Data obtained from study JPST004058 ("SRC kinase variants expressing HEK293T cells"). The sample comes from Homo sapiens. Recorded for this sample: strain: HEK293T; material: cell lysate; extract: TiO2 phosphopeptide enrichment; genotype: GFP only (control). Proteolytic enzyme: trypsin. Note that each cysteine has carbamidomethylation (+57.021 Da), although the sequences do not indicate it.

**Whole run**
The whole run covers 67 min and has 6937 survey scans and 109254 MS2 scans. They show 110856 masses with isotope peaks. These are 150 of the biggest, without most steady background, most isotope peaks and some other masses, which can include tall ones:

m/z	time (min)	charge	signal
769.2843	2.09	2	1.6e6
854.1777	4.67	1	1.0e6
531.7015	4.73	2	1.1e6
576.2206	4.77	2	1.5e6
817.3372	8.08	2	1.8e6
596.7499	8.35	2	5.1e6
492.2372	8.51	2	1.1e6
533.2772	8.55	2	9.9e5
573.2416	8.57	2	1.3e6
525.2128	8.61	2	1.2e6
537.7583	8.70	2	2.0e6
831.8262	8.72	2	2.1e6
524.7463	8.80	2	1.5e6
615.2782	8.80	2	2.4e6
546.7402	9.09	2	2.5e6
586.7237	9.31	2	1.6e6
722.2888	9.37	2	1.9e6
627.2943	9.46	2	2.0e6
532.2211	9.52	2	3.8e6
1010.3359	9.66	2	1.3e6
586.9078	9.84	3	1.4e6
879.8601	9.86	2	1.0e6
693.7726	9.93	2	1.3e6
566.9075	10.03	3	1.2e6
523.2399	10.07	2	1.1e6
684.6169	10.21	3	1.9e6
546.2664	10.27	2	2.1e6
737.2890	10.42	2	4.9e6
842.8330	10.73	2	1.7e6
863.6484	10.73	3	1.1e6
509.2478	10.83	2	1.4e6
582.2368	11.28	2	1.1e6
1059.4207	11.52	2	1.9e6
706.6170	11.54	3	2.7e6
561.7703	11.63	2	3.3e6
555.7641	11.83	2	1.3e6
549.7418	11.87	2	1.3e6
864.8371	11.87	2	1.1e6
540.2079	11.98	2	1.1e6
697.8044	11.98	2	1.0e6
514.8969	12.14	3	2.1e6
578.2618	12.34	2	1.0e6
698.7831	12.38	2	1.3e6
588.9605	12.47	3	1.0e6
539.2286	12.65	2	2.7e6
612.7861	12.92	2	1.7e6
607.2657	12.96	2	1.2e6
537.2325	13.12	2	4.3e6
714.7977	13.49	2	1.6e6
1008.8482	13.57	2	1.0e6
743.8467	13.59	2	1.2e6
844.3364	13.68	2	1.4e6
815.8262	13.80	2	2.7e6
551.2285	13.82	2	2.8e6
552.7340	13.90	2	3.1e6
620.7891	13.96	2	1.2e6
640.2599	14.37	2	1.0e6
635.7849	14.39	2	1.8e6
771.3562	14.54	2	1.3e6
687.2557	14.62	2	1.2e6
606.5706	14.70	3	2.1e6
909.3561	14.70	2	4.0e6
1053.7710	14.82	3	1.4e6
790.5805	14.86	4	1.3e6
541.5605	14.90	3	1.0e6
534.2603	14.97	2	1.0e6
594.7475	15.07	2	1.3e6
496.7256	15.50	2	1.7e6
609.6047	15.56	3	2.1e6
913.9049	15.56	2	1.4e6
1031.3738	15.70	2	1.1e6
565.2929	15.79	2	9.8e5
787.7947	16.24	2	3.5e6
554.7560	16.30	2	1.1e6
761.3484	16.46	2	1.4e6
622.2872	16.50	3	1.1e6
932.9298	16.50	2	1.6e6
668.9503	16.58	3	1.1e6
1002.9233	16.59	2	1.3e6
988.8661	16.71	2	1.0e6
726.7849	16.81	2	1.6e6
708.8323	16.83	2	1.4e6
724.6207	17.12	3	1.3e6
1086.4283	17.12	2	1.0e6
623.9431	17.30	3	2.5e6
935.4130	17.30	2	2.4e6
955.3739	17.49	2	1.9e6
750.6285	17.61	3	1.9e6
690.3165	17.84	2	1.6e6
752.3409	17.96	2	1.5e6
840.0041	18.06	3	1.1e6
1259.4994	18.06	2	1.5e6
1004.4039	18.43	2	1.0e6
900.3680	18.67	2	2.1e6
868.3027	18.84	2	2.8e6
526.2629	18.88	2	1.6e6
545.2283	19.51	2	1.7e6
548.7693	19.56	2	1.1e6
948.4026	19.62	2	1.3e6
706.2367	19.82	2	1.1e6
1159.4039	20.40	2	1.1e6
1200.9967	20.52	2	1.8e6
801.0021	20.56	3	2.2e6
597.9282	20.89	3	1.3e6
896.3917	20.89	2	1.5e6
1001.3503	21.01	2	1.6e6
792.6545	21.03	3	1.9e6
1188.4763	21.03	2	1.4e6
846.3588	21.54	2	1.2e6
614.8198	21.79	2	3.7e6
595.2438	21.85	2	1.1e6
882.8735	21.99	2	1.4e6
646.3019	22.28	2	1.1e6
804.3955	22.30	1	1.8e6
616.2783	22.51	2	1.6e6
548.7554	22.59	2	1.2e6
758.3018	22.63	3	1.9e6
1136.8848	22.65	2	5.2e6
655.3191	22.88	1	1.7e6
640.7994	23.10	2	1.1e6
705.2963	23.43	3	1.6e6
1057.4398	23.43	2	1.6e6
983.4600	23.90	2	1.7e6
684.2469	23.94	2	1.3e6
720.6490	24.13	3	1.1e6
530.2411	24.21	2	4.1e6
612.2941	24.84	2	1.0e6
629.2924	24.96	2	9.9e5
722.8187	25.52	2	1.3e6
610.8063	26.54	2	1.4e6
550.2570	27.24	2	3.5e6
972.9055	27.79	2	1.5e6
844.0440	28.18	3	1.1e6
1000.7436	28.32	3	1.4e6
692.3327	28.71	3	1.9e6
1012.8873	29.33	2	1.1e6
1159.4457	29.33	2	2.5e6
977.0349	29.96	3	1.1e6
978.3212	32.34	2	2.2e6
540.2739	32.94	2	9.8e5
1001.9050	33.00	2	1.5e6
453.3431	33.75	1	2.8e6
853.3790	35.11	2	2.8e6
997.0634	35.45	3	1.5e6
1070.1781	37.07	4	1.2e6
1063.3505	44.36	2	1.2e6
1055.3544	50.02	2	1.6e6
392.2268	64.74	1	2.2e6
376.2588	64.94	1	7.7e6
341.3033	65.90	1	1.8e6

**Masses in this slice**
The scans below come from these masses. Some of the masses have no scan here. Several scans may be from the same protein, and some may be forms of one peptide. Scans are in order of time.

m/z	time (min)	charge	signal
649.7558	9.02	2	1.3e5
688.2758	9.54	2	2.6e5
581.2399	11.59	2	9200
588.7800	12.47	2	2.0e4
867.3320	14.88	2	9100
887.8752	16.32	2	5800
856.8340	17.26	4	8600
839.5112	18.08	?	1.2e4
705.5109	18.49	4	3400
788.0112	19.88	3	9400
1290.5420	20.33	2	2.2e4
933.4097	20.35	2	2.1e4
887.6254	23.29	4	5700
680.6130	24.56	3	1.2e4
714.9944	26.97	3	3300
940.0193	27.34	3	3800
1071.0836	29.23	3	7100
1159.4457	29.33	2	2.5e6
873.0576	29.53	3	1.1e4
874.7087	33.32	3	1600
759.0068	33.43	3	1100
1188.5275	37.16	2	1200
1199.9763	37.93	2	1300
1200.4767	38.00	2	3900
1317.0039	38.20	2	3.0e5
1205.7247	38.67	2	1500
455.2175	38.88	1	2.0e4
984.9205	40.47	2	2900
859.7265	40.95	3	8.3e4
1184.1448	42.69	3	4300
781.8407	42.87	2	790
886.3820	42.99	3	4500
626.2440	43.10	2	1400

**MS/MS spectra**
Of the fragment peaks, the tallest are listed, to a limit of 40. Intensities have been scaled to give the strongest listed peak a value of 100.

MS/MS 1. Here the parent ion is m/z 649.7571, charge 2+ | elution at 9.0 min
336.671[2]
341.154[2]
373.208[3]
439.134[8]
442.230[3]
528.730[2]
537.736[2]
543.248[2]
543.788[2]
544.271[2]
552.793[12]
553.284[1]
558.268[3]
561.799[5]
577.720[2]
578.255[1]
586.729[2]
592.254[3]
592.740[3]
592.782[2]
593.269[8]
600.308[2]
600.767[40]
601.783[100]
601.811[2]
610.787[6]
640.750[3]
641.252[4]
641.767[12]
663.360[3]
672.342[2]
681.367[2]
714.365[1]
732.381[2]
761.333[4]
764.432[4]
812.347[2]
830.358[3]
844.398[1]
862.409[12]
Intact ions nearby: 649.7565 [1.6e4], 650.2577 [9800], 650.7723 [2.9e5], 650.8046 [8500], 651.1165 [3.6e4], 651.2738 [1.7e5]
Peak identities:
m/z 373.21: y3
m/z 442.23: y4-H3PO4
m/z 543.25: y10-H3PO4²⁺
m/z 592.25: y10²⁺
m/z 600.77: parent-H3PO4²⁺
m/z 640.75: parent-H2O²⁺
m/z 641.25: parent-NH3²⁺
Ranking: {"DRGMPSDS[+79.9663]PEK": "30%", "DRGMPS[+79.9663]DSPEK": "10%", "other": "60%"}
Protein: Probable oxidoreductase PXDNL (PXDNL, A1KZ92), if the peptide is right

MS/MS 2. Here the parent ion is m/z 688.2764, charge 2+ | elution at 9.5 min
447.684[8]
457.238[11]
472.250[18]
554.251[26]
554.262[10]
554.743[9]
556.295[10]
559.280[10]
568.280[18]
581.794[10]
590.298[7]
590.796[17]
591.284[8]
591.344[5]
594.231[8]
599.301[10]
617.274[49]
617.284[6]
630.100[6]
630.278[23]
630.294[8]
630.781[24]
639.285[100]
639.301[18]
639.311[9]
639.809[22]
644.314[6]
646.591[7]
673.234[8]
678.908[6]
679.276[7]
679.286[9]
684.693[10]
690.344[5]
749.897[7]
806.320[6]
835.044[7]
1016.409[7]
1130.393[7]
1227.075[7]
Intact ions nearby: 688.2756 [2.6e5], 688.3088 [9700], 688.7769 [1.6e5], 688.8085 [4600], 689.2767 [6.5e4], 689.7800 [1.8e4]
Peak identities:
m/z 472.25: y4
m/z 554.25: y10²⁺
m/z 639.29: parent-H3PO4²⁺
m/z 639.31: b7-H3PO4
m/z 679.28: parent-H2O²⁺
m/z 806.32: b8-H3PO4
m/z 1130.39: b10
Ranking: {"TS[+79.9663]PGGRTS[+79.9663]PEAR": "60%", "TS[+79.9663]PGGRT[+79.9663]SPEAR": "15%", "T[+79.9663]SPGGRTS[+79.9663]PEAR": "5%", "other": "20%"}
Protein: Protein bicaudal D homolog 2 (BICD2, Q8TD16)

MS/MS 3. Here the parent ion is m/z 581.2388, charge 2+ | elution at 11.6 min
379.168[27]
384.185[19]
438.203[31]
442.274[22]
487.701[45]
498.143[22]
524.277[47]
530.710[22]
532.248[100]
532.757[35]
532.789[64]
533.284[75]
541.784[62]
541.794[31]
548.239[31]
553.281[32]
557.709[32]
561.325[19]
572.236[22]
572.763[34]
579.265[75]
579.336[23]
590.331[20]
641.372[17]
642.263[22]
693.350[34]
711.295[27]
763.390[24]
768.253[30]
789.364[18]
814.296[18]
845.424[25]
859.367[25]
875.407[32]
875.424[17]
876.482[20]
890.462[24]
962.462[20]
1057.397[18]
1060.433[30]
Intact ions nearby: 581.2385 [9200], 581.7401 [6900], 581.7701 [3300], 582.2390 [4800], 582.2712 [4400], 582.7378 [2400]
Peak identities:
m/z 438.20: y8-H3PO4²⁺
m/z 530.71: y9²⁺
m/z 532.25: parent-H3PO4²⁺
m/z 572.24: parent-H2O²⁺
m/z 579.27: y5
m/z 875.41: y8-H3PO4
m/z 1060.43: y9
Ranking: {"TSNS[+79.9663]LTEDSK": "85%", "TS[+79.9663]NSLTEDSK": "5%"}
Protein: TP53-binding protein 1 (TP53BP1, Q12888)

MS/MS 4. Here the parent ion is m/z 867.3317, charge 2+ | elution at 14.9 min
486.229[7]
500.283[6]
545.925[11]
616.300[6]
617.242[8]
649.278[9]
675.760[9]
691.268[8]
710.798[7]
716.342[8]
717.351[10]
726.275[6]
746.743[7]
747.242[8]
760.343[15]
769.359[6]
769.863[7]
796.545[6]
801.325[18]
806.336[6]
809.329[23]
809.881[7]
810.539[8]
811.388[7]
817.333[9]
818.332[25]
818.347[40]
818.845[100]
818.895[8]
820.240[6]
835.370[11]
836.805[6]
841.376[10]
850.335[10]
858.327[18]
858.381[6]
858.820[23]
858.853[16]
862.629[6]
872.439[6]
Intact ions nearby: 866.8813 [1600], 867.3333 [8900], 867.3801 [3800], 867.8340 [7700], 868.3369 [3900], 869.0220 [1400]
Peak identities: none
Ranking: no peptide assigned

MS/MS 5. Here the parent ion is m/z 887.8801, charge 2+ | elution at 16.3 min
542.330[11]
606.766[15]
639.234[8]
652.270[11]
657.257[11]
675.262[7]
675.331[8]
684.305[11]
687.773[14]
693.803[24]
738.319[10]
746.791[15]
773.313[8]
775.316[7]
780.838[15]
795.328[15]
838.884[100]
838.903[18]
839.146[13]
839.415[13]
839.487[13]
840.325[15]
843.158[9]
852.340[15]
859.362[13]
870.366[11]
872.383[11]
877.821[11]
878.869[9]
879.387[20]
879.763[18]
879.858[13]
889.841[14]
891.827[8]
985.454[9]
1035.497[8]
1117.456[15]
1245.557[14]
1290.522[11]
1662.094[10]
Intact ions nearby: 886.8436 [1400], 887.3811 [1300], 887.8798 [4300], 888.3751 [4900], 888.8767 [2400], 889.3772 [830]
Peak identities:
m/z 657.26: b7-H2O
m/z 675.26: b7
m/z 675.33: y6-H3PO4
m/z 693.80: y12²⁺
m/z 773.31: y6
m/z 838.88: parent-H3PO4²⁺
m/z 872.38: y7
m/z 878.87: parent-H2O²⁺
m/z 985.45: y8
m/z 1117.46: b11
m/z 1245.56: b12
Ranking: {"SEGDGTQDIVDKS[+79.9663]SEK": "50%", "SEGDGTQDIVDKSS[+79.9663]EK": "40%"}
Protein: Telomere-associated protein RIF1 (RIF1, Q5UIP0)

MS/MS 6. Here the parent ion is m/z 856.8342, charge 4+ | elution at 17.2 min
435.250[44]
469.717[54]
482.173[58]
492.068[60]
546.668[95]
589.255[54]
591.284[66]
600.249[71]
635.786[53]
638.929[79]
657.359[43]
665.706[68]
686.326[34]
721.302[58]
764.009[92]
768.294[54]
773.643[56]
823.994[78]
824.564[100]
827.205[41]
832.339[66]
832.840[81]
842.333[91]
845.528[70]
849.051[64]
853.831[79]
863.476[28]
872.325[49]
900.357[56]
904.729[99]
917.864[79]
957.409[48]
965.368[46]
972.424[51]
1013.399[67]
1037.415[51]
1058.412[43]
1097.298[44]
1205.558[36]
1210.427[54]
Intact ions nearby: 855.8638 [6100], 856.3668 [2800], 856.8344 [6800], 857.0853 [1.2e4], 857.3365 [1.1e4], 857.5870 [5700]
Peak identities: none
Ranking: unknown

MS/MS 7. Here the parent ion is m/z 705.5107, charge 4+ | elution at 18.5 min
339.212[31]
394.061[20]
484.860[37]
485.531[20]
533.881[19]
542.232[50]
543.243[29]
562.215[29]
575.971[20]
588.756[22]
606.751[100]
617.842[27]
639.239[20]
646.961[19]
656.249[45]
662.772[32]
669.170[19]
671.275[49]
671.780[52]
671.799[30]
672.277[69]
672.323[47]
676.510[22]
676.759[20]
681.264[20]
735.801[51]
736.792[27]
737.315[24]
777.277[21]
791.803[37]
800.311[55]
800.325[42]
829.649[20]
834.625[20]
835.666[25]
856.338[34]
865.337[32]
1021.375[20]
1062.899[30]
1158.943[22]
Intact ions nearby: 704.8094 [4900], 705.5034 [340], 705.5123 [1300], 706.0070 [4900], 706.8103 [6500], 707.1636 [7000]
Peak identities:
m/z 533.88: y13³⁺
m/z 542.23: y9²⁺
m/z 606.75: y10²⁺
m/z 671.28: y11²⁺
m/z 671.78: y11²⁺ 13C
m/z 672.28: y11²⁺ 13C2
m/z 672.32: y5
m/z 735.80: y12²⁺
m/z 791.80: y13-NH3²⁺
m/z 800.31: y13²⁺
m/z 1021.38: y17-H3PO4²⁺
m/z 1158.94: y20-H3PO4²⁺
Ranking: {"AFGESSTES[+79.9663]DEEEEEGCGHTHCVR": "55%", "AFGESS[+79.9663]TESDEEEEEGCGHTHCVR": "15%", "AFGES[+79.9663]STESDEEEEEGCGHTHCVR": "10%", "AFGESST[+79.9663]ESDEEEEEGCGHTHCVR": "10%"}
Protein: E3 ubiquitin-protein ligase PPP1R11 (PPP1R11, O60927)

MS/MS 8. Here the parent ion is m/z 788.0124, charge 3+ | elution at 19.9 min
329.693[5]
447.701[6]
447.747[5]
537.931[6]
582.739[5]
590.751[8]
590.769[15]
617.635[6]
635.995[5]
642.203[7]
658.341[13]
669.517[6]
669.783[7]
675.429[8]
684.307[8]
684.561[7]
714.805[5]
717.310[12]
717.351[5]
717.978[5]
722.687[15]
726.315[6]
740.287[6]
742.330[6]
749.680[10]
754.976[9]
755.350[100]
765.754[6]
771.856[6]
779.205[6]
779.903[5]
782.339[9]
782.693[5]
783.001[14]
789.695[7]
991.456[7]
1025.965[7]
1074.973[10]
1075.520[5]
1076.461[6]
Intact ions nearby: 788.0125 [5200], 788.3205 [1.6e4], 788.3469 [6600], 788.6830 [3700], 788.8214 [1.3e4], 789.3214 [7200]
Peak identities:
m/z 658.34: y11²⁺
m/z 755.35: parent-H3PO4³⁺
m/z 782.34: parent-NH3³⁺
m/z 991.46: y16²⁺
m/z 1025.97: y17-H3PO4²⁺
m/z 1074.97: y17²⁺
Ranking: {"NVS[+79.9663]QES[+79.9663]LETKEEKPEETPK": "25%", "NVS[+79.9663]QESLETKEEKPEET[+79.9663]PK": "20%", "NVSQES[+79.9663]LETKEEKPEET[+79.9663]PK": "5%", "other": "50%"}
Protein: Telomere-associated protein RIF1 (RIF1, Q5UIP0), if the peptide is right

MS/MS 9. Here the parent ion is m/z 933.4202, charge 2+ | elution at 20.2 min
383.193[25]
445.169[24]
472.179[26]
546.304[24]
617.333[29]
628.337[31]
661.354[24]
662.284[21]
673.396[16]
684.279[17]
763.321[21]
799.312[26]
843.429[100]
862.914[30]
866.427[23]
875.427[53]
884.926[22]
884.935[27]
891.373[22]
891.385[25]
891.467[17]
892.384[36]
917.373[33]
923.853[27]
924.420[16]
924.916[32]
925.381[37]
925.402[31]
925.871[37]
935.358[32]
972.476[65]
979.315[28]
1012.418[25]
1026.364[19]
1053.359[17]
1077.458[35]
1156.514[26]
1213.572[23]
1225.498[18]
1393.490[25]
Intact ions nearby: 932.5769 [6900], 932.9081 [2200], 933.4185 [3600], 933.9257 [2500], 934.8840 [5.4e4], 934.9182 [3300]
Peak identities:
m/z 661.35: b7
m/z 673.40: y6
m/z 924.42: parent-H2O²⁺
m/z 924.92: parent-NH3²⁺
m/z 925.40: b9
Ranking: {"KTSGLSSS[+79.9663]PS[+79.9663]TPTQVTK": "15%", "KTSGLSSSPS[+79.9663]T[+79.9663]PTQVTK": "10%", "KTSGLSSS[+79.9663]PST[+79.9663]PTQVTK": "10%", "other": "65%"}
Protein: 5'-AMP-activated protein kinase subunit gamma-2 (PRKAG2, Q9UGJ0), if the peptide is right

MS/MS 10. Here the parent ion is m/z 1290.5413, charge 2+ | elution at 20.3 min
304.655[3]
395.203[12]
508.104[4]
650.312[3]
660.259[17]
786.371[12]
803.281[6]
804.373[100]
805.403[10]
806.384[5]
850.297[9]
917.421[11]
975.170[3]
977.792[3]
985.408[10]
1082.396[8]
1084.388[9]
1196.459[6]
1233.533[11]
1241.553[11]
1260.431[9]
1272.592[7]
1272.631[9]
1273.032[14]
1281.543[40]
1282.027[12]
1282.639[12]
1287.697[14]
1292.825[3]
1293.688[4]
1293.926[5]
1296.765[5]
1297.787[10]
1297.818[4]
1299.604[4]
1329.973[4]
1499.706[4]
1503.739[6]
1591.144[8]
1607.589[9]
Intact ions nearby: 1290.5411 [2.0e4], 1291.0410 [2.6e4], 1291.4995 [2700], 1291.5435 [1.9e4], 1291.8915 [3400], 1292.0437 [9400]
Peak identities:
m/z 660.26: b6
m/z 786.37: y8-H2O
m/z 804.37: y8
m/z 1082.40: b10
m/z 1241.55: parent-H3PO4²⁺
m/z 1272.59: y13
m/z 1281.54: parent-H2O²⁺
m/z 1282.03: parent-NH3²⁺
Ranking: {"QENSSNSS[+79.9663]PAPEPNSAVPSDGTEAK": "45%", "QENSSNS[+79.9663]SPAPEPNSAVPSDGTEAK": "10%", "other": "45%"}
Protein: B-cell CLL/lymphoma 7 protein family member A (BCL7A, Q4VC05), if the peptide is right

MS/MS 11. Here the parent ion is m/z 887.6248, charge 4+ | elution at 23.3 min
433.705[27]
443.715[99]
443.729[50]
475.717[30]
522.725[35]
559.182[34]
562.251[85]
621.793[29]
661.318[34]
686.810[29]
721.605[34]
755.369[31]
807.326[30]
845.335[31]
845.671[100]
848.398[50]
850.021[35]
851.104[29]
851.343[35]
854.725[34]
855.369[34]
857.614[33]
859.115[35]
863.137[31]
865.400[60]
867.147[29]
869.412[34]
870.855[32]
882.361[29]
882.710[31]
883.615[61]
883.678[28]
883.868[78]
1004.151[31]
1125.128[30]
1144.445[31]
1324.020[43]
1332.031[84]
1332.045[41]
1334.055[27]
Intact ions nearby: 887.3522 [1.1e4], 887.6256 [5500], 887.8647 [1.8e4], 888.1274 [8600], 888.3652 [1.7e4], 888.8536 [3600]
Peak identities:
m/z 443.72: y7²⁺
m/z 562.25: y4
m/z 621.79: y10²⁺
m/z 661.32: y5
m/z 807.33: b21³⁺
m/z 845.34: b22³⁺
m/z 863.14: parent-H3PO4⁴⁺
m/z 865.40: b8
m/z 869.41: y7-NH3
m/z 1125.13: b29³⁺
m/z 1144.45: b20-H2O²⁺
Ranking: {"AAEHDLEVAS[+79.9663]EEEQEREGSENNQPQVEEER": "85%", "AAEHDLEVASEEEQEREGS[+79.9663]ENNQPQVEEER": "5%"}
Protein: Ankyrin repeat domain-containing protein 26 (ANKRD26, Q9UPS8)

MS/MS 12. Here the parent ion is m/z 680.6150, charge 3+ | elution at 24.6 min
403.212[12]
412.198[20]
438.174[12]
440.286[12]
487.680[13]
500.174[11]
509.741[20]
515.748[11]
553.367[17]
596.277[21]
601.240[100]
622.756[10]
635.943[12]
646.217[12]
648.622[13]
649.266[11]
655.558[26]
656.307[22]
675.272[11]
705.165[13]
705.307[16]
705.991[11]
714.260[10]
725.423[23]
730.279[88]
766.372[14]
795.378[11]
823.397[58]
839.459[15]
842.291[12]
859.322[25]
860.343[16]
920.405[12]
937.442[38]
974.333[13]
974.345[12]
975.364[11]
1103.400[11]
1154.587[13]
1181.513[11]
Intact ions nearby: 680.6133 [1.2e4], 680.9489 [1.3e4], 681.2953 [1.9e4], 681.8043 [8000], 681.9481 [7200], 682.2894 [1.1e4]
Peak identities:
m/z 412.20: y7²⁺
m/z 438.17: b4
m/z 440.29: y4-H3PO4
m/z 487.68: b8²⁺
m/z 553.37: y5-H3PO4
m/z 601.24: b5
m/z 725.42: y7-H3PO4
m/z 730.28: b6
m/z 766.37: y6
m/z 823.40: y7
m/z 839.46: y8-H3PO4
m/z 842.29: b14²⁺
m/z 859.32: b7
m/z 920.41: y8-NH3
m/z 937.44: y8
m/z 974.35: b8
m/z 1103.40: b9
m/z 1181.51: y10
Ranking: {"DHANYEEDENGDIT[+79.9663]PIK": "99%"}
Protein: M-phase phosphoprotein 6 (MPHOSPH6, Q99547)

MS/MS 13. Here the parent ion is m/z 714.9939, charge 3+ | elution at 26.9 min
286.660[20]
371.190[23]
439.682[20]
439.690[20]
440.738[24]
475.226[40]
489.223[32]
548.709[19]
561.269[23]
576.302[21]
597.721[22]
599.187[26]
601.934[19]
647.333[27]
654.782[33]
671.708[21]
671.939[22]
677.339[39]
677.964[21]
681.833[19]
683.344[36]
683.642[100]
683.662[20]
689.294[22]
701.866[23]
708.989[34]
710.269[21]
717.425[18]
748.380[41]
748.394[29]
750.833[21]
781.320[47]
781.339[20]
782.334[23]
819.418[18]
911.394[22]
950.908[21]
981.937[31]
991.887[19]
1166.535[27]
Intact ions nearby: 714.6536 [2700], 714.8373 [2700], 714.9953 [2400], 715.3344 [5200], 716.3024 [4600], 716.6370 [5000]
Peak identities:
m/z 439.69: b7²⁺
m/z 489.22: b8²⁺
m/z 576.30: y5
m/z 647.33: y6
m/z 681.83: y13²⁺
m/z 683.34: b6-H3PO4
m/z 689.29: b12-H2O²⁺
m/z 708.99: parent-H2O³⁺
m/z 748.38: y7
m/z 781.32: b6
m/z 819.42: y8
m/z 1166.54: y11
Ranking: {"RSLS[+79.9663]EQPVMDTATATEQAK": "50%", "RS[+79.9663]LSEQPVMDTATATEQAK": "35%"}
Protein: Negative elongation factor E (NELFE, P18615)

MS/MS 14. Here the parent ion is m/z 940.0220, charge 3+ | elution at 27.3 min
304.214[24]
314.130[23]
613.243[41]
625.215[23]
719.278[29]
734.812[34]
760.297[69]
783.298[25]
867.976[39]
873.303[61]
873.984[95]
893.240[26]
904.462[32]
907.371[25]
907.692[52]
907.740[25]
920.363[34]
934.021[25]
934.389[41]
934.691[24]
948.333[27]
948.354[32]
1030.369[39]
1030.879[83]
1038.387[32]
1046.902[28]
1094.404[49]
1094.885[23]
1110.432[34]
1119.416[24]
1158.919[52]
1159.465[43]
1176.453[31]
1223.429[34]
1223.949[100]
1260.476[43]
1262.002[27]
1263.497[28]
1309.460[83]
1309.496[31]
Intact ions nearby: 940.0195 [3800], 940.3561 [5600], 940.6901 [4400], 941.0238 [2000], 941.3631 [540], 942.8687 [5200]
Peak identities:
m/z 613.24: b6-H2O
m/z 760.30: b7
m/z 934.02: parent-H2O³⁺
m/z 948.35: y16²⁺
m/z 1038.39: b9
m/z 1094.40: y18²⁺
m/z 1158.92: y19²⁺
m/z 1223.43: y20²⁺
m/z 1260.48: y22-H3PO4²⁺
m/z 1309.46: y22²⁺
Ranking: {"SIGDEEEYDTDEIDSSSMS[+79.9663]DDDRK": "30%", "SIGDEEEYDTDEIDSSS[+79.9663]MSDDDRK": "25%", "SIGDEEEYDTDEIDS[+79.9663]SSMSDDDRK": "20%", "SIGDEEEYDTDEIDSS[+79.9663]SMSDDDRK": "15%"}
Protein: TBC1 domain family member 23 (TBC1D23, Q9NUY8)

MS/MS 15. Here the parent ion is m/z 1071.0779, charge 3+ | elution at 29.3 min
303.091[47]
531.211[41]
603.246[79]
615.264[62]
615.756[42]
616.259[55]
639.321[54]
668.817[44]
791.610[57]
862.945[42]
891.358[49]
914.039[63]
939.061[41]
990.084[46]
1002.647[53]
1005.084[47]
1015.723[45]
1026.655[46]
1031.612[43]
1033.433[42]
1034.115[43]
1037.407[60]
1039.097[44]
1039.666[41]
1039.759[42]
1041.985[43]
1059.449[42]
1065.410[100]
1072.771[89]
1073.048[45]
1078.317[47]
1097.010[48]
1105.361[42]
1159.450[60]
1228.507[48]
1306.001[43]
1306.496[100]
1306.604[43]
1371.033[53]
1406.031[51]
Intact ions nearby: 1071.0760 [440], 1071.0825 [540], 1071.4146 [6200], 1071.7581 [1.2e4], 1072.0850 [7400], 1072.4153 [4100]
Peak identities: none
Ranking: unknown

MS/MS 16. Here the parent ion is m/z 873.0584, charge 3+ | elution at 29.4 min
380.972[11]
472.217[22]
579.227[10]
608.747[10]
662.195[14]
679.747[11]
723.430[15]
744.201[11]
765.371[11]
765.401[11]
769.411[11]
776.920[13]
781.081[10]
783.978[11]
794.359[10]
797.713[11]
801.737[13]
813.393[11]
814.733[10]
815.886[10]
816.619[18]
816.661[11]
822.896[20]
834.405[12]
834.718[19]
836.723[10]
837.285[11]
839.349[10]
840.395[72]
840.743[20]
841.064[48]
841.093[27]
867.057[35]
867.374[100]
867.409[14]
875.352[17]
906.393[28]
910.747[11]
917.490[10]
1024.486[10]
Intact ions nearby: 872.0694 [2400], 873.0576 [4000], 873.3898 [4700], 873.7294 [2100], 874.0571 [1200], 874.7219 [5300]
Peak identities: none
Ranking: no confident match

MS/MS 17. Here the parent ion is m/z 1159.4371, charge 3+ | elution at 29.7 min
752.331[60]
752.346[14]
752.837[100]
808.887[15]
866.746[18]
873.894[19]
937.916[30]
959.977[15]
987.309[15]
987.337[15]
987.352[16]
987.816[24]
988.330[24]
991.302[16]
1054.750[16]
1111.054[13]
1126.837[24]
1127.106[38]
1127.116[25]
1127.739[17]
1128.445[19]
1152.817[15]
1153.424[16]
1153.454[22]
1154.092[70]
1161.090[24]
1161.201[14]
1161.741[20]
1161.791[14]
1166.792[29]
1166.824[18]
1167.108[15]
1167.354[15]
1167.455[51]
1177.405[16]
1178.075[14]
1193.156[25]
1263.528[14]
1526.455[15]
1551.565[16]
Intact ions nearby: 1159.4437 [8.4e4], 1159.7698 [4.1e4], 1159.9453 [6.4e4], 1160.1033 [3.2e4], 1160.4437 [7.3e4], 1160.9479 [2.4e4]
Peak identities: none
Ranking: unknown

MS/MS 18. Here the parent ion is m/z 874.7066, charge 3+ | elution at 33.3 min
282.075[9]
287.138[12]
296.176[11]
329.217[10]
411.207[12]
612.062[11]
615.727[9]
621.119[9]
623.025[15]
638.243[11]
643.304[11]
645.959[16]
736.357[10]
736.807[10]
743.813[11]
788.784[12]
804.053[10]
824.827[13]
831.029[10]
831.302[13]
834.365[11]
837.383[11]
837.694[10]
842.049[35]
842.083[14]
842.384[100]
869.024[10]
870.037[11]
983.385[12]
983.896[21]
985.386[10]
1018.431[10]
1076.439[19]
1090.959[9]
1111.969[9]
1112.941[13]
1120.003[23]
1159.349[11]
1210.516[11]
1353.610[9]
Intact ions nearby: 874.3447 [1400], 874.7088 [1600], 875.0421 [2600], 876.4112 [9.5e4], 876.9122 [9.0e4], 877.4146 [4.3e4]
Peak identities:
m/z 287.14: b3
m/z 643.30: y10²⁺
m/z 842.05: parent-H3PO4³⁺
m/z 842.38: b8-NH3
m/z 869.02: parent-NH3³⁺
m/z 983.39: y16²⁺
m/z 1076.44: y17²⁺
m/z 1090.96: b19-NH3²⁺
m/z 1111.97: y18²⁺
m/z 1210.52: y20-NH3²⁺
Ranking: {"NATLAWDSSHSS[+79.9663]IQNS[+79.9663]PKLT[+79.9663]PK": "10%", "NATLAWDSS[+79.9663]HSSIQNS[+79.9663]PKLT[+79.9663]PK": "10%", "NATLAWDS[+79.9663]SHSSIQNS[+79.9663]PKLT[+79.9663]PK": "10%", "NATLAWDSSHS[+79.9663]SIQNS[+79.9663]PKLT[+79.9663]PK": "10%", "other": "60%"}
Protein: ATP-binding cassette sub-family C member 5 (ABCC5, O15440), if the peptide is right

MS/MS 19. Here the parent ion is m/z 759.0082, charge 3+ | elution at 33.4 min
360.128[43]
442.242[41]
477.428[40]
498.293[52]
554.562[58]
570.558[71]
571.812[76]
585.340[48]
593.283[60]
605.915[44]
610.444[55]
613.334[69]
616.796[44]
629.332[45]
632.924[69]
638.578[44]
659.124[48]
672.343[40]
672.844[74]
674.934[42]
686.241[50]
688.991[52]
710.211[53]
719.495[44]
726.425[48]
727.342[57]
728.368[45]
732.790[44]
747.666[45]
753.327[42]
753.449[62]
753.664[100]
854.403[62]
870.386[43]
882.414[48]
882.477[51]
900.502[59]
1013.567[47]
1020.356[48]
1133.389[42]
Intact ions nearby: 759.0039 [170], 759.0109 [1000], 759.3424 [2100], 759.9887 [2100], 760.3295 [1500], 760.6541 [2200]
Peak identities:
m/z 442.24: b9-NH3²⁺
m/z 498.29: b10-H2O²⁺
m/z 571.81: b11²⁺
m/z 585.34: a6
m/z 613.33: b6
m/z 672.34: b13²⁺
m/z 726.43: b7
m/z 728.37: b14-NH3²⁺
m/z 753.33: parent-NH3³⁺
m/z 753.66: parent-NH3³⁺ 13C
m/z 882.48: b9-H2O
m/z 900.50: b9
m/z 1013.57: b10
m/z 1133.39: y10
Ranking: {"RASQGLLSSIENSES[+79.9663]DSSEAK": "50%", "RASQGLLSSIENSESDS[+79.9663]SEAK": "20%", "RASQGLLSSIENSESDSS[+79.9663]EAK": "15%", "other": "15%"}
Protein: Telomere-associated protein RIF1 (RIF1, Q5UIP0)

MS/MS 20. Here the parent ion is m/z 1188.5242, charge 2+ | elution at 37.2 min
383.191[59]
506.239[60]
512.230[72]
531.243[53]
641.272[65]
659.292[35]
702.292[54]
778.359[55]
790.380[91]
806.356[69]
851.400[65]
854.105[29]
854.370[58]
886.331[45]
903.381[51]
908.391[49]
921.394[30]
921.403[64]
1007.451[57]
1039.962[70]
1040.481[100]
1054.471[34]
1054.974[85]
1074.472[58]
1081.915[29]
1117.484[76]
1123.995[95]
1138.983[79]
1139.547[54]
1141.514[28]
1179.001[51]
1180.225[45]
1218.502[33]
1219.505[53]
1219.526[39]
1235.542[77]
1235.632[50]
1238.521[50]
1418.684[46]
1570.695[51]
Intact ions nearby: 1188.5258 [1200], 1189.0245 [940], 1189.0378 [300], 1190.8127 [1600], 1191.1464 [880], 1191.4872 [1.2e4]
Peak identities:
m/z 383.19: b4-H2O
m/z 506.24: y4-H2O
m/z 512.23: b5-H2O
m/z 641.27: b6-H2O
m/z 659.29: b6
m/z 778.36: a7
m/z 806.36: b7
m/z 854.37: y7
m/z 903.38: b8-NH3
m/z 1007.45: b9
m/z 1054.47: y9
m/z 1074.47: y19²⁺
m/z 1124.00: y20²⁺
m/z 1139.55: parent-H3PO4²⁺
m/z 1141.51: y10
m/z 1218.50: b11-NH3
m/z 1235.54: b11
m/z 1570.70: y14
Ranking: {"EVATEEFNSDISLSDNTT[+79.9663]PVK": "70%", "EVATEEFNSDISLSDNT[+79.9663]TPVK": "15%", "other": "15%"}
Protein: Telomere-associated protein RIF1 (RIF1, Q5UIP0)

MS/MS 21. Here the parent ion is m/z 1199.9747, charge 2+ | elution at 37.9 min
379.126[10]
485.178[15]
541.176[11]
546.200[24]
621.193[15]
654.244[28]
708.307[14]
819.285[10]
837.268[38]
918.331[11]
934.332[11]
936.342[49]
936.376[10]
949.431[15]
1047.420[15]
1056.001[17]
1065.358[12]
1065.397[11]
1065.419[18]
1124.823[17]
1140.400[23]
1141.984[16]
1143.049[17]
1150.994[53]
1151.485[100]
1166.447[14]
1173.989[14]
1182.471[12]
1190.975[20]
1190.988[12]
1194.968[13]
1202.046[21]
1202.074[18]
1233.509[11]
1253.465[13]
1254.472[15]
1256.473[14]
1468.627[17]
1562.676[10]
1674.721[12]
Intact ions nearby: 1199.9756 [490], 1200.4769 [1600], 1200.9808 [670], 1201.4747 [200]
Peak identities:
m/z 654.24: y5
m/z 837.27: b7
m/z 918.33: b8-H2O
m/z 934.33: y7
m/z 936.34: b8
m/z 949.43: y8-H3PO4
m/z 1047.42: y8
m/z 1065.40: b9
m/z 1150.99: parent-H3PO4²⁺
m/z 1166.45: b10
m/z 1190.98: parent-H2O²⁺
m/z 1233.51: y10
m/z 1253.47: b11
m/z 1254.47: b11 13C
m/z 1562.68: y13
m/z 1674.72: y14-NH3
Ranking: {"ECSEAMEVETSVIS[+79.9663]IDS[+79.9663]PQK": "90%"}
Protein: TP53-binding protein 1 (TP53BP1, Q12888)

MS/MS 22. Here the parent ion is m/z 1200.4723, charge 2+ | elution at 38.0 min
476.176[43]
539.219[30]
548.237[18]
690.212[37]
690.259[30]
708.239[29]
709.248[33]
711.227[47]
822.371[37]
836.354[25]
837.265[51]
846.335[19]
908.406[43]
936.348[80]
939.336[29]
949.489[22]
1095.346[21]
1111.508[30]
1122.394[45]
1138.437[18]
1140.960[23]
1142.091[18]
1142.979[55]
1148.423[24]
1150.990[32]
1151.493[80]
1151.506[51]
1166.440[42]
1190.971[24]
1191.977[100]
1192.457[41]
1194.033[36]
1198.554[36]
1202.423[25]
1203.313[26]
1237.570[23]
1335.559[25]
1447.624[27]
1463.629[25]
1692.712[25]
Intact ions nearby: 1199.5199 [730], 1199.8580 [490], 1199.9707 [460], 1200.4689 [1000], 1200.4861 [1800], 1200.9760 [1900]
Peak identities:
m/z 708.24: b6
m/z 936.35: b8
m/z 1148.42: b10-H2O
m/z 1151.49: parent-H3PO4²⁺
m/z 1166.44: b10
m/z 1191.98: parent-NH3²⁺
m/z 1237.57: y11-H3PO4
m/z 1335.56: y11
m/z 1447.62: b13-H3PO4
m/z 1692.71: y14
Ranking: {"ECSEAMEVETS[+79.9663]VISIDS[+79.9663]PQ[+0.9840]K": "20%", "ECSEAMEVETSVIS[+79.9663]IDS[+79.9663]PQK selected as M+1": "10%", "other": "70%"}
Protein: TP53-binding protein 1 (TP53BP1, Q12888), if the peptide is right

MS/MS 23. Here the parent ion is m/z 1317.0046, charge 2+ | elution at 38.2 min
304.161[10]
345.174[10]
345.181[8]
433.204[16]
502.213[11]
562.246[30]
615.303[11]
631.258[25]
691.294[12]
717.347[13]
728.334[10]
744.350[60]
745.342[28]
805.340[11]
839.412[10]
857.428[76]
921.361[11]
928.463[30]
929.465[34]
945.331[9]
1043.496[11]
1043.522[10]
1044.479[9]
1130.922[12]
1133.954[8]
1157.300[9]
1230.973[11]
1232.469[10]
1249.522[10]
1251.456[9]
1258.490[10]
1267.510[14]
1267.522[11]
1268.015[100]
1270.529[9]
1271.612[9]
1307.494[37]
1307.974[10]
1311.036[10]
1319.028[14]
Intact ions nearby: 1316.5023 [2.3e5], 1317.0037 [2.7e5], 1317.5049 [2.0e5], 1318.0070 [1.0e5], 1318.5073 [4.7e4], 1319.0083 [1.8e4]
Peak identities:
m/z 304.16: y2
m/z 433.20: y3
m/z 502.21: b5
m/z 562.25: y4
m/z 631.26: b6
m/z 691.29: y5
m/z 744.35: b7
m/z 805.34: y6
m/z 839.41: b8-H2O
m/z 857.43: b8
m/z 928.46: b9
m/z 929.47: b9 13C
m/z 1043.50: b10
m/z 1267.51: parent-H3PO4²⁺
m/z 1268.02: parent-H3PO4²⁺ 13C
m/z 1307.49: parent-H2O²⁺
m/z 1307.97: parent-NH3²⁺
Ranking: {"GDSIEEILADS[+79.9663]EDEEDNEEEER selected as M+1": "90%"}
Protein: RRP12-like protein (RRP12, Q5JTH9)

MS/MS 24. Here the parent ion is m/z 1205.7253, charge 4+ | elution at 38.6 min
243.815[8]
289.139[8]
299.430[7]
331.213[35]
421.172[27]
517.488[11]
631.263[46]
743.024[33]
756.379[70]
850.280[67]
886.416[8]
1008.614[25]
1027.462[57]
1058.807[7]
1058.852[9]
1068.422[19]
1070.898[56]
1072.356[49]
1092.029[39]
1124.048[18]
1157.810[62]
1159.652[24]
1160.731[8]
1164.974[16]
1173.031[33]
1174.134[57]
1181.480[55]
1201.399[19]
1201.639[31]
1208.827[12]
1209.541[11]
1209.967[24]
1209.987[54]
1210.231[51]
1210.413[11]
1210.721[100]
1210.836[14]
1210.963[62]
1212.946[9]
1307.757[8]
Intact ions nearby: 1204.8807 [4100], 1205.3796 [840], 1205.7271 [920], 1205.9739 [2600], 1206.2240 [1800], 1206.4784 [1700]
Peak identities: none
Ranking: not identified

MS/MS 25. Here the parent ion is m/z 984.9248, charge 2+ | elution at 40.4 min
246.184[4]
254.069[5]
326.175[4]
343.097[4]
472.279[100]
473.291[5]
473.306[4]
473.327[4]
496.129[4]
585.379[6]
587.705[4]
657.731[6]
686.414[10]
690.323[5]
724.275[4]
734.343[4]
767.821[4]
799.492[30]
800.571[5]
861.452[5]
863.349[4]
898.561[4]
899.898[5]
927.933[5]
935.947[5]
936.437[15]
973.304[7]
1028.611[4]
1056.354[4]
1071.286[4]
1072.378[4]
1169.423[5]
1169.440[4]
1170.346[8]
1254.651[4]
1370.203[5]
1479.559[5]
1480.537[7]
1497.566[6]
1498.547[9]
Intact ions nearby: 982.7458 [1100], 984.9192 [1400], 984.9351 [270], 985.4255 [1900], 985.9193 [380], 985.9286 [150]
Peak identities:
m/z 246.18: y2
m/z 326.18: PEV internal
m/z 472.28: y4
m/z 686.41: y6
m/z 799.49: y7
m/z 898.56: y8
m/z 935.95: parent-H3PO4²⁺
m/z 973.30: b9-H3PO4
m/z 1071.29: b9
m/z 1072.38: b10-H3PO4
m/z 1170.35: b10
m/z 1254.65: y11-NH3
m/z 1479.56: b13-H2O
m/z 1480.54: b13-NH3
m/z 1497.57: b13
Ranking: {"GDDQDS[+79.9663]EDEVLTIPEVK": "85%", "other": "15%"}
Protein: Cation-independent mannose-6-phosphate receptor (IGF2R, P11717)

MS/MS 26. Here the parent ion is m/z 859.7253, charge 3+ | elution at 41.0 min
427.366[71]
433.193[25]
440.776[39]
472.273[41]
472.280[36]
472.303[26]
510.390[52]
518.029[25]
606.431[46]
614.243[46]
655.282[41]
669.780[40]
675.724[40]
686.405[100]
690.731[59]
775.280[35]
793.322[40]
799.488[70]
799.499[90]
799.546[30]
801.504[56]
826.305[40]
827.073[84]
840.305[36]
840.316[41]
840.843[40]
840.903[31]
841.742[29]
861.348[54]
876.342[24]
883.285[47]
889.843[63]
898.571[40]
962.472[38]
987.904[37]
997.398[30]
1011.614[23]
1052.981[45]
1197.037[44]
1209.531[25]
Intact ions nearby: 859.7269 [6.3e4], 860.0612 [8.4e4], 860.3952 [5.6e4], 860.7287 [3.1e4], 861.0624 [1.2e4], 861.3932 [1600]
Peak identities:
m/z 440.78: y8-H2O²⁺
m/z 472.28: y4
m/z 686.41: y6
m/z 799.49: y7
m/z 827.07: parent-H3PO4³⁺
m/z 840.31: b15²⁺
m/z 840.84: b16-H3PO4²⁺
m/z 861.35: b8
m/z 889.84: b16²⁺
m/z 898.57: y8
m/z 987.90: b18-H2O²⁺
m/z 1052.98: b20-H3PO4²⁺
m/z 1197.04: y21²⁺
Ranking: {"ALSS[+79.9663]LHGDDQDSEDEVLTIPEVK": "45%", "ALS[+79.9663]SLHGDDQDSEDEVLTIPEVK": "35%", "ALSSLHGDDQDS[+79.9663]EDEVLTIPEVK": "5%"}
Protein: Cation-independent mannose-6-phosphate receptor (IGF2R, P11717)

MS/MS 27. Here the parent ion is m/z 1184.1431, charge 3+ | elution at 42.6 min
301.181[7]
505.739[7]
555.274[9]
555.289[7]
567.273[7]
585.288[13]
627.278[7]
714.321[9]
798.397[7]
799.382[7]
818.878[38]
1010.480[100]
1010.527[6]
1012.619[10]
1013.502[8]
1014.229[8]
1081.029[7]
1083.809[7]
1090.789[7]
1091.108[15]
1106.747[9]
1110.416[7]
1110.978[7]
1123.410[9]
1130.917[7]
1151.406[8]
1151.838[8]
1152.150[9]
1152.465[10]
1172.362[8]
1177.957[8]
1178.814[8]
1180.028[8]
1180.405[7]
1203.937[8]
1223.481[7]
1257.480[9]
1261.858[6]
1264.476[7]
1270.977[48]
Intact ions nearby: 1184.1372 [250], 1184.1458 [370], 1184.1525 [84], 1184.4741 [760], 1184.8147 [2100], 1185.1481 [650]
Peak identities:
m/z 505.74: y10²⁺
m/z 555.27: y11²⁺
m/z 567.27: b6-H2O
m/z 585.29: b6
m/z 627.28: PEDWV internal
m/z 714.32: b7
m/z 798.40: y8
m/z 818.88: y15²⁺
m/z 1010.48: y10
m/z 1264.48: b12-H2O
Ranking: {"TDPASLETGQDS[+79.9663]EDDSGEPEDWVPDPVDADPGK": "25%", "TDPASLETGQDSEDDS[+79.9663]GEPEDWVPDPVDADPGK": "25%", "TDPASLET[+79.9663]GQDSEDDSGEPEDWVPDPVDADPGK": "10%", "other": "40%"}
Protein: Anaphase-promoting complex subunit 2 (ANAPC2, Q9UJX6), if the peptide is right

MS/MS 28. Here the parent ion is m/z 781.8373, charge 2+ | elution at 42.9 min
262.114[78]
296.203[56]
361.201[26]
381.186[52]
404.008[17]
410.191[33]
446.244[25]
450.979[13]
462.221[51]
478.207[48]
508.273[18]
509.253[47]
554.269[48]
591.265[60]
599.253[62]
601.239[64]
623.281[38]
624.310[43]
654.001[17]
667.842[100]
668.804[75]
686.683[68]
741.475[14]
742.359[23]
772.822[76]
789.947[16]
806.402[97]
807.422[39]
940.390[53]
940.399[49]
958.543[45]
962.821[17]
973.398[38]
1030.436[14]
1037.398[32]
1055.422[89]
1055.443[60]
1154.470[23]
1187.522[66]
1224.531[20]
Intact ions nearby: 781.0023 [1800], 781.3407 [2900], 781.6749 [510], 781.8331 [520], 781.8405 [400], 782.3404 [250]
Peak identities: none
Ranking: unknown

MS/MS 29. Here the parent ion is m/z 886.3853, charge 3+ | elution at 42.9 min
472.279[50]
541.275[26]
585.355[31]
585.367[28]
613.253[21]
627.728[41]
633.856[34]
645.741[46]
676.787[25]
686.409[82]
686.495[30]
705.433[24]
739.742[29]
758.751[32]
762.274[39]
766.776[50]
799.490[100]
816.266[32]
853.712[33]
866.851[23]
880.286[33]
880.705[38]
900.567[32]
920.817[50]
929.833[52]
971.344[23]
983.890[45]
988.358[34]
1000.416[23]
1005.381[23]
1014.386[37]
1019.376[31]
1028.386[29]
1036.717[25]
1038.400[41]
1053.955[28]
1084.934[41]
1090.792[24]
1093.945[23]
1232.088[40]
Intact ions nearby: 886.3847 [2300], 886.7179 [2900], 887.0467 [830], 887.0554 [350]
Peak identities:
m/z 472.28: y4
m/z 585.37: y5
m/z 686.41: y6
m/z 766.78: b14-H3PO4²⁺
m/z 799.49: y7
m/z 853.71: parent-H3PO4³⁺
m/z 880.29: b15²⁺
m/z 880.71: parent-NH3³⁺
m/z 920.82: b16-H2O²⁺
m/z 929.83: b16²⁺
m/z 1028.39: b18-NH3²⁺
m/z 1084.93: b19-NH3²⁺
Ranking: {"ALS[+79.9663]S[+79.9663]LHGDDQDSEDEVLTIPEVK": "35%", "ALSS[+79.9663]LHGDDQDS[+79.9663]EDEVLTIPEVK": "30%", "ALS[+79.9663]SLHGDDQDS[+79.9663]EDEVLTIPEVK": "20%"}
Protein: Cation-independent mannose-6-phosphate receptor (IGF2R, P11717)

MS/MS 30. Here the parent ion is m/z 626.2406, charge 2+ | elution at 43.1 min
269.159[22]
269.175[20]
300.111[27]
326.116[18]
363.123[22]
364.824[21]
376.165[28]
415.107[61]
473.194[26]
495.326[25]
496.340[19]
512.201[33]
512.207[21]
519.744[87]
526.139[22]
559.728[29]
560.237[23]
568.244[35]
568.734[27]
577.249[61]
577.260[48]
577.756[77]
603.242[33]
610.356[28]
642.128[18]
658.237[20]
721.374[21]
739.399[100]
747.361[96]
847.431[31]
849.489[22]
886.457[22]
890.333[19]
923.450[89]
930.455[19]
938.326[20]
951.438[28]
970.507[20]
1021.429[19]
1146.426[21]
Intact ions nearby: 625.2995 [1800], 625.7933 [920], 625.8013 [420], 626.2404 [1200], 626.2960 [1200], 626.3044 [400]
Peak identities:
m/z 269.16: y2
m/z 415.11: b4-H3PO4
m/z 495.33: y4
m/z 519.74: y9-H3PO4²⁺
m/z 559.73: y9-H2O²⁺
m/z 568.73: y9²⁺
m/z 577.25: parent-H3PO4²⁺
m/z 577.76: parent-H3PO4²⁺ 13C
m/z 610.36: y5
m/z 642.13: b5
m/z 721.37: y6-H2O
m/z 739.40: y6
m/z 923.45: y8-H3PO4
m/z 1021.43: y8
Ranking: {"DDS[+79.9663]DEDLLHI": "99%"}
Protein: Cation-independent mannose-6-phosphate receptor (IGF2R, P11717)

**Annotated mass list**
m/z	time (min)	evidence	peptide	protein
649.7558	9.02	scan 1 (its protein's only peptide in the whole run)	DRGMPSDS[+79.9663]PEK (only a guess)	PXDNL, if the peptide is right (rests on one peptide)
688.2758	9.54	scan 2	TS[+79.9663]PGGRTS[+79.9663]PEAR (site uncertain)	BICD2
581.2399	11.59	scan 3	TSNS[+79.9663]LTEDSK (site uncertain)	TP53BP1
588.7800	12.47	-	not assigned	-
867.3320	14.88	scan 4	not assigned	-
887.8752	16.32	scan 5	SEGDGTQDIVDKS[+79.9663]SEK (site uncertain)	RIF1
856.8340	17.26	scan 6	not assigned	-
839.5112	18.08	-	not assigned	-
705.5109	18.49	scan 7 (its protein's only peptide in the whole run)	AFGESSTES[+79.9663]DEEEEEGCGHTHCVR (site uncertain)	PPP1R11 (rests on one peptide)
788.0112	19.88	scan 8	NVS[+79.9663]QES[+79.9663]LETKEEKPEETPK (only a guess)	RIF1, if the peptide is right
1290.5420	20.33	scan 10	QENSSNSS[+79.9663]PAPEPNSAVPSDGTEAK (only a guess)	BCL7A, if the peptide is right
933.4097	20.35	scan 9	KTSGLSSS[+79.9663]PS[+79.9663]TPTQVTK (only a guess)	PRKAG2, if the peptide is right
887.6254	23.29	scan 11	AAEHDLEVAS[+79.9663]EEEQEREGSENNQPQVEEER (site uncertain)	ANKRD26
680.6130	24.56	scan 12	DHANYEEDENGDIT[+79.9663]PIK	MPHOSPH6
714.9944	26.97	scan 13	RSLS[+79.9663]EQPVMDTATATEQAK (site uncertain)	NELFE
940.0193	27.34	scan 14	SIGDEEEYDTDEIDSSSMS[+79.9663]DDDRK (site uncertain)	TBC1D23
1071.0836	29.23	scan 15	not assigned	-
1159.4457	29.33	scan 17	not assigned	-
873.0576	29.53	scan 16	not assigned	-
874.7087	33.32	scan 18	NATLAWDSSHSS[+79.9663]IQNS[+79.9663]PKLT[+79.9663]PK (only a guess)	ABCC5, if the peptide is right
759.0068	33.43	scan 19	RASQGLLSSIENSES[+79.9663]DSSEAK (site uncertain)	RIF1
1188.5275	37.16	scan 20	EVATEEFNSDISLSDNTT[+79.9663]PVK (site uncertain)	RIF1
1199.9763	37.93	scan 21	ECSEAMEVETSVIS[+79.9663]IDS[+79.9663]PQK	TP53BP1
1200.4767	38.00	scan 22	ECSEAMEVETS[+79.9663]VISIDS[+79.9663]PQ[+0.9840]K (only a guess)	TP53BP1, if the peptide is right
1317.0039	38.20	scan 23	GDSIEEILADS[+79.9663]EDEEDNEEEER selected as M+1	RRP12
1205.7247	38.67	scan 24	not assigned	-
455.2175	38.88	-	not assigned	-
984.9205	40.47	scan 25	GDDQDS[+79.9663]EDEVLTIPEVK	IGF2R
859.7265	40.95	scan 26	ALSS[+79.9663]LHGDDQDSEDEVLTIPEVK (site uncertain)	IGF2R
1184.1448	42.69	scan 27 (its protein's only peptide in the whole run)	TDPASLETGQDS[+79.9663]EDDSGEPEDWVPDPVDADPGK (only a guess)	ANAPC2, if the peptide is right (rests on one peptide)
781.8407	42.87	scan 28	not assigned	-
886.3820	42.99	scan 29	ALS[+79.9663]S[+79.9663]LHGDDQDSEDEVLTIPEVK (site uncertain)	IGF2R
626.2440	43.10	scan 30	DDS[+79.9663]DEDLLHI	IGF2R

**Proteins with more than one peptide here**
- Scans 3 and 21: 2 peptides of TP53-binding protein 1 (TP53BP1, Q12888). These scans cover residues 711-730 and 859-868 of its 1972 residues. Scan 22 may belong here too.
- Scans 5, 19 and 20: 3 peptides of Telomere-associated protein RIF1 (RIF1, Q5UIP0). These scans cover residues 1513-1528, 1540-1560 and 1963-1983 of its 2472 residues. Scan 8 may belong here too.
- Scans 25, 26, 29 and 30: 3 peptides of Cation-independent mannose-6-phosphate receptor (IGF2R, P11717). These scans cover residues 2398-2420 and 2482-2491 of its 2491 residues.